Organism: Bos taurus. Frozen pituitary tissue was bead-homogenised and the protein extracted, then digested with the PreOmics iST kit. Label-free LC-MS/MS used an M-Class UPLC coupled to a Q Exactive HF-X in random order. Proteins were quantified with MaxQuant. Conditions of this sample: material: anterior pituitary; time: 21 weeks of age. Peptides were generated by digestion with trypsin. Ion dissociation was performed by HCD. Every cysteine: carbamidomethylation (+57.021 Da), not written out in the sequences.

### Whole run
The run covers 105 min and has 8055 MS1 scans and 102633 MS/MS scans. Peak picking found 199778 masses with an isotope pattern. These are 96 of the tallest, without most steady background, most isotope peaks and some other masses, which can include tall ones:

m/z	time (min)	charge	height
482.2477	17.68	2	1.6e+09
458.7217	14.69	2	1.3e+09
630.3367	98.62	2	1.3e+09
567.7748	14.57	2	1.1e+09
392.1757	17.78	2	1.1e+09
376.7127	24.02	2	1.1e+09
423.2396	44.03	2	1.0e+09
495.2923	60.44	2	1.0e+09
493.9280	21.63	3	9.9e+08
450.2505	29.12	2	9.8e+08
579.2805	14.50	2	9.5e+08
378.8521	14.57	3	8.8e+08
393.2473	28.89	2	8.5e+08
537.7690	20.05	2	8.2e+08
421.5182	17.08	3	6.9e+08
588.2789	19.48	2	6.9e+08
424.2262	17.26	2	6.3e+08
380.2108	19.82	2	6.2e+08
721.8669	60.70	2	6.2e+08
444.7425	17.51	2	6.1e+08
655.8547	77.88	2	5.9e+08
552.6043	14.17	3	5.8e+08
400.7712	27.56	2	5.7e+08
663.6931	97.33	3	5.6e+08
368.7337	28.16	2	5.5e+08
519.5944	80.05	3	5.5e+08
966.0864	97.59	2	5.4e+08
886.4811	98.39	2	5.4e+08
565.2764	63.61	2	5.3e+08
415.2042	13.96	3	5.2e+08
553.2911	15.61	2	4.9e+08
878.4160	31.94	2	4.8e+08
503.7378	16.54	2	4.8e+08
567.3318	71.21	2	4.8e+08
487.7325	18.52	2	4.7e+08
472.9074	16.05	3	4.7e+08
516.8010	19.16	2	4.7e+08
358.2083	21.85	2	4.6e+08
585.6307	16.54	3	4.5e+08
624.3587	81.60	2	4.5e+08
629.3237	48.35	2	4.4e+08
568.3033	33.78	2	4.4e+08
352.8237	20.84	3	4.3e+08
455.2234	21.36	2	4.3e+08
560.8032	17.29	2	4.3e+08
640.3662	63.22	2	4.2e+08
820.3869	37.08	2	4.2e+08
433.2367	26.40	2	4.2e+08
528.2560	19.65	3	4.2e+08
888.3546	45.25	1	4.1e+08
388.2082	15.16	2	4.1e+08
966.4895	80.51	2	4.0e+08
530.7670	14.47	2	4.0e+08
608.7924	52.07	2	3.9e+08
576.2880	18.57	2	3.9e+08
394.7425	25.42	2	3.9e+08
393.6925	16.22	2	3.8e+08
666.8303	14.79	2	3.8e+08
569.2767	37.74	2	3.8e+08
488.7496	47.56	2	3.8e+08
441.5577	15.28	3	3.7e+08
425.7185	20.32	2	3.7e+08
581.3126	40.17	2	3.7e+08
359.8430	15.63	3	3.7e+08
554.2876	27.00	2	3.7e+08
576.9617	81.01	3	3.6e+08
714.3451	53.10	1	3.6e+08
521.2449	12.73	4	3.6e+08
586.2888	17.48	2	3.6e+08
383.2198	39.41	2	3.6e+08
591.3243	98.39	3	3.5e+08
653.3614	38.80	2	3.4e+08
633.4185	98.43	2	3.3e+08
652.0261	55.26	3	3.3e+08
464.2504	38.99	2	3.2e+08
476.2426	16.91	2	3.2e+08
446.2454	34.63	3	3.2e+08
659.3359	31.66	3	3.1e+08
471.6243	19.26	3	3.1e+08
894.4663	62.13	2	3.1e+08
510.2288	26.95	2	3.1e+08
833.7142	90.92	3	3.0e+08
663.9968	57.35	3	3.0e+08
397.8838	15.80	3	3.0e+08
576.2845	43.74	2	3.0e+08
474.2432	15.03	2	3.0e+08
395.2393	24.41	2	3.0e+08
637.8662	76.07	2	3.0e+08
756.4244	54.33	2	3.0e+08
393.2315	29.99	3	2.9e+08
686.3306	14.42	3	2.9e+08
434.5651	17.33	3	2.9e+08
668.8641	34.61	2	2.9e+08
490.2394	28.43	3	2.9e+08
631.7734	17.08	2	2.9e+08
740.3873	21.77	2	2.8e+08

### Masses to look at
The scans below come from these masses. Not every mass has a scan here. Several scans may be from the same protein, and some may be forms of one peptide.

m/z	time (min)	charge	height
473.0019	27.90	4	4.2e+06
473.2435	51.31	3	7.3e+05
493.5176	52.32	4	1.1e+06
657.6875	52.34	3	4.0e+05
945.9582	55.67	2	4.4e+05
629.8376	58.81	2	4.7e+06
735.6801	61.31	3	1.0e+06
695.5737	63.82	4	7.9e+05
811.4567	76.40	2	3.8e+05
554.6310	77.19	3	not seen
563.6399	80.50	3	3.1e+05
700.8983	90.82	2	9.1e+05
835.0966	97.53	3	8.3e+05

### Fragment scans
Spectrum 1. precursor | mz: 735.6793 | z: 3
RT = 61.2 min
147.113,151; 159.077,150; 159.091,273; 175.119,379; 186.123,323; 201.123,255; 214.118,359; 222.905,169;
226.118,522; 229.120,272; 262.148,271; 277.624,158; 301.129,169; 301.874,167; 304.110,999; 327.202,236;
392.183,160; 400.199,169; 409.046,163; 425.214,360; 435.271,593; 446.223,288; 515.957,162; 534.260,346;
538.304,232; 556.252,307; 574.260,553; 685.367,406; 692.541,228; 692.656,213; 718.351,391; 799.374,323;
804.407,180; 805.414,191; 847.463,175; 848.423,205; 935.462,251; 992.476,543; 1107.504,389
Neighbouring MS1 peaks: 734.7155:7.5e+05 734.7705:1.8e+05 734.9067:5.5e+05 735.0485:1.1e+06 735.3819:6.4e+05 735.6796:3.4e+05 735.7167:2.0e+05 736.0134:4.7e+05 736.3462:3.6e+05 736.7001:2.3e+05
First choice: YHTTAPQLDADGSYFLYSR
Est. probability: 0.99
Annotated peaks: y1 (175.119), y2 (262.148), b2 (301.129), y3 (425.214), y4 (538.304), b5-H2O (556.252), b5 (574.260), y5 (685.367), b7 (799.374), y6 (848.423), y7 (935.462), y8 (992.476), y9 (1107.504)

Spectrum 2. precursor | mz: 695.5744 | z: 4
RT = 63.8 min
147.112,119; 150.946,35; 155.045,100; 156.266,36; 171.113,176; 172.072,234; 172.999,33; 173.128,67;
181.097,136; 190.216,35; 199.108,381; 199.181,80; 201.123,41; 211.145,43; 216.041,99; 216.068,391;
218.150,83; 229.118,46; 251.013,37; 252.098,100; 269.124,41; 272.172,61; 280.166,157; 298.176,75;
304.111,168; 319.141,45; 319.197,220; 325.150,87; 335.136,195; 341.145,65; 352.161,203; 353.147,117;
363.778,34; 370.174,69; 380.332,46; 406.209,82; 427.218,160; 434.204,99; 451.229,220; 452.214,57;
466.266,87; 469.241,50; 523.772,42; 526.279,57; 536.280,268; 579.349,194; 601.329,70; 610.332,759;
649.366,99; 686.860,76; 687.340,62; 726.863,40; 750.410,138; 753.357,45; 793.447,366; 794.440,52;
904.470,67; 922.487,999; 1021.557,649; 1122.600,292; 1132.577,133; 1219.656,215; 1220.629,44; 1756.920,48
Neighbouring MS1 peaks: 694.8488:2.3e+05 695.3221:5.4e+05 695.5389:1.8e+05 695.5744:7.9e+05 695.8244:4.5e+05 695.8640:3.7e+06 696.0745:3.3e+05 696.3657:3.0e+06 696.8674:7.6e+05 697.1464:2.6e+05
First choice: no reliable match

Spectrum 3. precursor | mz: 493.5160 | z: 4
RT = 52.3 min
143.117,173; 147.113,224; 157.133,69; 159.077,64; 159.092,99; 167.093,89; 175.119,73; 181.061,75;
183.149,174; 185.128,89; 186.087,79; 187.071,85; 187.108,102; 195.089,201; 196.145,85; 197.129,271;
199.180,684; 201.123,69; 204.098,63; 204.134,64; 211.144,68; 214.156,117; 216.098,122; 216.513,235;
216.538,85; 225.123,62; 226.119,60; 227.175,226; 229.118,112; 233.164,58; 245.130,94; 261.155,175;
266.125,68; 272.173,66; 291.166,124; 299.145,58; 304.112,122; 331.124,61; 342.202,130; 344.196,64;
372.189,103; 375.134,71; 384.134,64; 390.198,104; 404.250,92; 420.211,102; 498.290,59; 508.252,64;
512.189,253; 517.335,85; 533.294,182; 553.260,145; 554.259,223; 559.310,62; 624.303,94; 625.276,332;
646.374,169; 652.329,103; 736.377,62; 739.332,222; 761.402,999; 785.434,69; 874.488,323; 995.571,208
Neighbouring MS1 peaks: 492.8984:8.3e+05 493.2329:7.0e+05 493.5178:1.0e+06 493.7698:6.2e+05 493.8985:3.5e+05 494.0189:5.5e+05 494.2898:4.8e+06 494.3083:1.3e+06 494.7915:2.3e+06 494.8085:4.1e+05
First choice: QLSQDPIGHPIMHLSGIK
Est. probability: 0.90
Annotated peaks: y1 (147.113), a2 (214.156), b2-NH3 (225.123), y4 (404.250), y9(2+) (498.290), y5 (517.335), b5-H2O (554.259), y7 (785.434), y9 (995.571)
Another precursor seems to contribute: ILDLIESGK, 2+, precursor 494.29. Ions: y2 (204.134), b2 (227.175), y3 (291.166), b3 (342.202), y4 (420.211), y5 (533.294), y6 (646.374), y7 (761.402), y8 (874.488)

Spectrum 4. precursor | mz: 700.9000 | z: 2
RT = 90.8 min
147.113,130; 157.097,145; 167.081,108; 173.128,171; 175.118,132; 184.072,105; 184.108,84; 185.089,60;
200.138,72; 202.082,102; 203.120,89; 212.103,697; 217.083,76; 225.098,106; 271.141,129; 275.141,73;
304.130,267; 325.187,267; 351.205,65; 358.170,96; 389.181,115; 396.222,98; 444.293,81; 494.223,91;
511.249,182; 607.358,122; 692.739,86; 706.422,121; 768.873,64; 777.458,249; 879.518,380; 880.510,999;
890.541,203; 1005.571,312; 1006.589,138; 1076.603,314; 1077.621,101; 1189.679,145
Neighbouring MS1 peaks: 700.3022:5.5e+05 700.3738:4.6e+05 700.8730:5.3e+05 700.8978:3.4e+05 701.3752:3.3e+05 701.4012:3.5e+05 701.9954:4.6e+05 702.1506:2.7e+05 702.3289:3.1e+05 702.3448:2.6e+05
First choice: PNLADLAVYGVLR
Est. probability: 0.99
Annotated peaks: int GV (157.097), y1 (175.118), a2 (184.108), b2 (212.103), b3 (325.187), b4 (396.222), y4 (444.293), b5-NH3 (494.223), b5 (511.249), y5 (607.358), y6 (706.422), y7 (777.458), y8 (890.541), y9 (1005.571), y10 (1076.603), y11 (1189.679)

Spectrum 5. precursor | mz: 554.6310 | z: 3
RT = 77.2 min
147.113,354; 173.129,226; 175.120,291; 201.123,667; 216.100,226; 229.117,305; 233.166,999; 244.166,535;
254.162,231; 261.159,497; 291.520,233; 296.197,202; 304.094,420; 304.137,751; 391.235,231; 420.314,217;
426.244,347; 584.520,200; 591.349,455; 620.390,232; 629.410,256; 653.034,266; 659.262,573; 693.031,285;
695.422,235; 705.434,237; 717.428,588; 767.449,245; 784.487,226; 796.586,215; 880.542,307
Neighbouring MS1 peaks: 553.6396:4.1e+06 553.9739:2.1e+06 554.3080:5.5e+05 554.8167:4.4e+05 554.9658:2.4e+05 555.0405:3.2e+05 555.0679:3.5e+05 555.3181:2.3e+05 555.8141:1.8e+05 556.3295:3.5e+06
First choice: VTPPEGYDVITVFPK
Est. probability: 0.90
Annotated peaks: y1 (147.113), a2 (173.129), b2 (201.123), y2 (244.166), y3 (391.235), y5 (591.349)

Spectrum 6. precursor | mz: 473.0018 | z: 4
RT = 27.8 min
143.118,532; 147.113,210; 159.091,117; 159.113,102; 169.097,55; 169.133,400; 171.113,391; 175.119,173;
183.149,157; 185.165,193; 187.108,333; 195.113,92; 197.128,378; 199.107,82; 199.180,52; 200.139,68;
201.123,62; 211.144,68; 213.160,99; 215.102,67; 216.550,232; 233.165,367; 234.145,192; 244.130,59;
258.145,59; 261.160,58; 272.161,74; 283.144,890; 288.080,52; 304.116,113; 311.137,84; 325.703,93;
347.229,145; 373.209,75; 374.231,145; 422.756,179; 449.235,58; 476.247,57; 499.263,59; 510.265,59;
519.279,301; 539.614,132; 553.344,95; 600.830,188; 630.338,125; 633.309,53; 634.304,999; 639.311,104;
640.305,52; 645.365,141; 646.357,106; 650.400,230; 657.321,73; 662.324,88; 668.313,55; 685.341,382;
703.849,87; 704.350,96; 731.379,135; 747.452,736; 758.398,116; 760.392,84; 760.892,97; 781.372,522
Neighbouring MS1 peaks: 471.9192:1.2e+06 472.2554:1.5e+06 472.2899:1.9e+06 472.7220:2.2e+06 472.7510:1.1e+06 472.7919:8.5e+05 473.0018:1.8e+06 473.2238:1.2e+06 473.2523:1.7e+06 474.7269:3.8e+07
First choice: AVTPLGRPPAEHWNSQK with an M+1 precursor
Est. probability: 0.85
Annotated peaks: a2 (143.118), y1 (147.113), W immonium (159.091), b2 (171.113), y2-NH3 (258.145), b3 (272.161), y4 (476.247), y14(3+) (539.614), y5 (662.324), y12(2+) (703.849), y12(2+)+i (704.350), y13(2+) (760.392), y13(2+)+i (760.892), y6-H2O (781.372)

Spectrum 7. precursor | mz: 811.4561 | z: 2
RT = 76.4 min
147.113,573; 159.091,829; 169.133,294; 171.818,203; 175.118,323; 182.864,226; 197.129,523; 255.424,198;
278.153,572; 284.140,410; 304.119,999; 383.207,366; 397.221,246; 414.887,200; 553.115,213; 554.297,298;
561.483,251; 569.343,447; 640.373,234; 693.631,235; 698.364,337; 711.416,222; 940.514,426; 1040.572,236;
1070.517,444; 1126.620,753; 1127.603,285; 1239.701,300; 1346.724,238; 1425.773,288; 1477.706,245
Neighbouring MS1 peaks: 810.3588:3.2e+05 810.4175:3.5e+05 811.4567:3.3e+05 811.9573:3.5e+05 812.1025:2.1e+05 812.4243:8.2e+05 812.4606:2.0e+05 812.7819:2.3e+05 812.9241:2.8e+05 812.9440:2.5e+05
First choice: VPWLSVQTAAPSPLR
Est. probability: 0.99
Annotated peaks: W immonium (159.091), a2 (169.133), y1 (175.118), b2 (197.129), int PW (284.140), b3 (383.207), int PWL (397.221), y5 (569.343), y6 (640.373), y7 (711.416), y9 (940.514), y11 (1126.620), y12 (1239.701), y13 (1425.773)

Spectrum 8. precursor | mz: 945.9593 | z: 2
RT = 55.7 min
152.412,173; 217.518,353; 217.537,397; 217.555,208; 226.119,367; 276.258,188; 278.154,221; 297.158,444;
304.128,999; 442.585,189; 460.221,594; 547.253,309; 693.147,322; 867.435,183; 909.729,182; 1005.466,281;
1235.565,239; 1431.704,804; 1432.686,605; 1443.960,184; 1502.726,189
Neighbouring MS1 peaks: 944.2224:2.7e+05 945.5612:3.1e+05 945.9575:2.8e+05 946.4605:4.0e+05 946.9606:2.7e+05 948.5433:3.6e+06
First choice: YPQAPVVMGNTSVGPDMK
Est. probability: 0.90
Annotated peaks: y2 (278.154), int PQA (297.158), b4 (460.221), y5 (547.253), y10 (1005.466), y12 (1235.565), y14 (1431.704), y15 (1502.726)

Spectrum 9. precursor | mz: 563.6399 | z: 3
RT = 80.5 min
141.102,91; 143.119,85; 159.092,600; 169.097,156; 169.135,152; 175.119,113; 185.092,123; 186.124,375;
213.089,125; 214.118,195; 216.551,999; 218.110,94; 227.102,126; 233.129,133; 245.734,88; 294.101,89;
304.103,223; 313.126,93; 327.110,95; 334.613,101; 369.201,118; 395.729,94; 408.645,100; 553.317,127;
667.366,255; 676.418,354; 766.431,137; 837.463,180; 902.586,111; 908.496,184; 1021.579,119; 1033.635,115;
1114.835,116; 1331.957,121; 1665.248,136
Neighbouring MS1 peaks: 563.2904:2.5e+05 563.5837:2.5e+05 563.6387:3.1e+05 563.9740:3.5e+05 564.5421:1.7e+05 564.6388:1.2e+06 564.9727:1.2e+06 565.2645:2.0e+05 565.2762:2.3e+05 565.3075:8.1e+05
First choice: NVDPETMLLPYLRK
Est. probability: 0.90
Annotated peaks: a2 (186.124), b2 (214.118), y5 (676.418), y7 (902.586), y8 (1033.635)

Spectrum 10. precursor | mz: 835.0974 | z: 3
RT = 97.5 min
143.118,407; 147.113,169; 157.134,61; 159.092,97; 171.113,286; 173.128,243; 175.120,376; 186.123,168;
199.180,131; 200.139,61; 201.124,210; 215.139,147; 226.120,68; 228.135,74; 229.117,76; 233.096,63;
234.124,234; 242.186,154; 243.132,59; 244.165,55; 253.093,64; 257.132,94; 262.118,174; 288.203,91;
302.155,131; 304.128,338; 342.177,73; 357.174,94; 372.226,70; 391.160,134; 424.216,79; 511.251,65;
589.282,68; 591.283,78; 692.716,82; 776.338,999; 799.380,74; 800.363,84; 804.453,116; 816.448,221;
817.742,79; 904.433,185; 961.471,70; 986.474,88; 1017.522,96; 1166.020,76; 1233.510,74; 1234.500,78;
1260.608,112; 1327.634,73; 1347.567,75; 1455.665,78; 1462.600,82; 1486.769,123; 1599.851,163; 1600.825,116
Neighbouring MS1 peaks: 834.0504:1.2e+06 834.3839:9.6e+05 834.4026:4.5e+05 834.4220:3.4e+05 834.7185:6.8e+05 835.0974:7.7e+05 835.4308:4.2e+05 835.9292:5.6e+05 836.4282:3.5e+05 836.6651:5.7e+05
First choice: NFEWVAERVELLLKPESQCR
Est. probability: 0.90
Annotated peaks: W immonium (159.092), y1 (175.120), a2 (234.124), b2 (262.118), b3 (391.160), y6 (776.338), y7 (904.433), y8 (1017.522), b10 (1260.608), b12 (1486.769), b13 (1599.851)

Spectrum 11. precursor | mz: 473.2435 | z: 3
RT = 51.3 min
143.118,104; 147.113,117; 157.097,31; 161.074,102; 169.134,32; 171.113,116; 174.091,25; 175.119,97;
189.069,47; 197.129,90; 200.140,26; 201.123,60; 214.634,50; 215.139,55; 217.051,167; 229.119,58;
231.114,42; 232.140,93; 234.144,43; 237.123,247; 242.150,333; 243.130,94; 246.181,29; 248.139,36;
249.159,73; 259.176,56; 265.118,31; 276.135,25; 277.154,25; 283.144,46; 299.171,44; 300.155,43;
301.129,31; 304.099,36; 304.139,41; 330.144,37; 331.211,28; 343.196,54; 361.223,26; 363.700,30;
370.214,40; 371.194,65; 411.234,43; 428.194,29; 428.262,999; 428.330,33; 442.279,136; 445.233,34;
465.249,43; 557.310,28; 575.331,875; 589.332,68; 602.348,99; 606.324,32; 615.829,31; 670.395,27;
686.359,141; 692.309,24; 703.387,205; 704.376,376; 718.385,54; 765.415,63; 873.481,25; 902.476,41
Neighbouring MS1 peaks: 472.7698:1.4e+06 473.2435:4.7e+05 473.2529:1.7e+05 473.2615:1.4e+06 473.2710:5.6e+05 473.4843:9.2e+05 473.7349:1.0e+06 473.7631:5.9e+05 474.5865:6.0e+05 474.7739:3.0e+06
First choice: GMDLVHYPSLASK
Est. probability: 0.90
Annotated peaks: y1 (147.113), a2 (161.074), b2 (189.069), y4-NH3(2+) (201.123), y2 (234.144), b3 (304.099), y6 (602.348), y11-H2O(2+) (606.324), y7 (765.415), y8 (902.476)

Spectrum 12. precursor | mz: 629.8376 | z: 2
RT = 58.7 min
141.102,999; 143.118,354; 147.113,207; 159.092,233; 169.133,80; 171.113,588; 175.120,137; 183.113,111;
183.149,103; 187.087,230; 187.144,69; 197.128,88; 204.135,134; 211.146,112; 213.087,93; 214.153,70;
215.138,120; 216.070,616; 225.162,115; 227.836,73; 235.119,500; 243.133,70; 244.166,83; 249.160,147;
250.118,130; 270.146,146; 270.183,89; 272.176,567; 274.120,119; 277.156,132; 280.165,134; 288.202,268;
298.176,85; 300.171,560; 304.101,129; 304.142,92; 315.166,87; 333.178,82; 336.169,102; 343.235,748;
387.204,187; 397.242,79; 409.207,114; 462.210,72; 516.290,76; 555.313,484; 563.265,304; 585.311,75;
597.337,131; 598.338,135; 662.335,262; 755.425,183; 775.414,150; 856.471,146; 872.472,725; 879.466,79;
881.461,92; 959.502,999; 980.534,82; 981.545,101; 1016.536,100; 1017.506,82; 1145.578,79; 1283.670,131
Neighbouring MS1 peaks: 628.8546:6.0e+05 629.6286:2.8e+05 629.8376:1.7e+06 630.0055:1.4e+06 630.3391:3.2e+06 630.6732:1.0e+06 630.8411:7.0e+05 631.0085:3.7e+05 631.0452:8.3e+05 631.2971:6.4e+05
First choice: IWSPLVTEEGK
Est. probability: 0.99
Annotated peaks: y1 (147.113), W immonium (159.092), y2 (204.135), a2 (272.176), int SPL-H2O (280.165), int SPL (298.176), b2 (300.171), y3-H2O (315.166), y3 (333.178), b3 (387.204), int SPLV (397.242), y4 (462.210), y5 (563.265), b5 (597.337), y6 (662.335), y7 (775.414), y8 (872.472), y9 (959.502), y10 (1145.578)

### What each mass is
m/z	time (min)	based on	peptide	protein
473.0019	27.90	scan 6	AVTPLGRPPAEHWNSQK with an M+1 precursor	MHC class II antigen (Q56JZ6)
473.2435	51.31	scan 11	GMDLVHYPSLASK	AOX1
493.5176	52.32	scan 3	QLSQDPIGHPIMHLSGIK	AOX1
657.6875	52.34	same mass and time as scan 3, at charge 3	QLSQDPIGHPIMHLSGIK	AOX1
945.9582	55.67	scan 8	YPQAPVVMGNTSVGPDMK	AOX1
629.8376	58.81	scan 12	IWSPLVTEEGK	PDLIM1
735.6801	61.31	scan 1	YHTTAPQLDADGSYFLYSR	Ig-like domain-containing protein (A0A3Q1LPG0)
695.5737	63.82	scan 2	unassigned	-
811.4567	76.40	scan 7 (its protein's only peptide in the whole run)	VPWLSVQTAAPSPLR	CHPF (rests on one peptide)
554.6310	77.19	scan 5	VTPPEGYDVITVFPK	PDLIM1
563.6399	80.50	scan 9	NVDPETMLLPYLRK	AOX1
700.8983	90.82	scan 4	PNLADLAVYGVLR	PTGES2
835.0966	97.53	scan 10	NFEWVAERVELLLKPESQCR	PAICS

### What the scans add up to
- Scans 3, 8, 9 and 11: 4 peptides of Aldehyde oxidase 1 (AOX1, P48034). These scans cover residues 20-33, 259-276, 536-548 and 574-591 of its 1339 residues.
- Scans 5 and 12: 2 peptides of PDZ and LIM domain protein 1 (PDLIM1, Q5E9E1). These scans cover residues 88-98 and 314-328 of its 328 residues.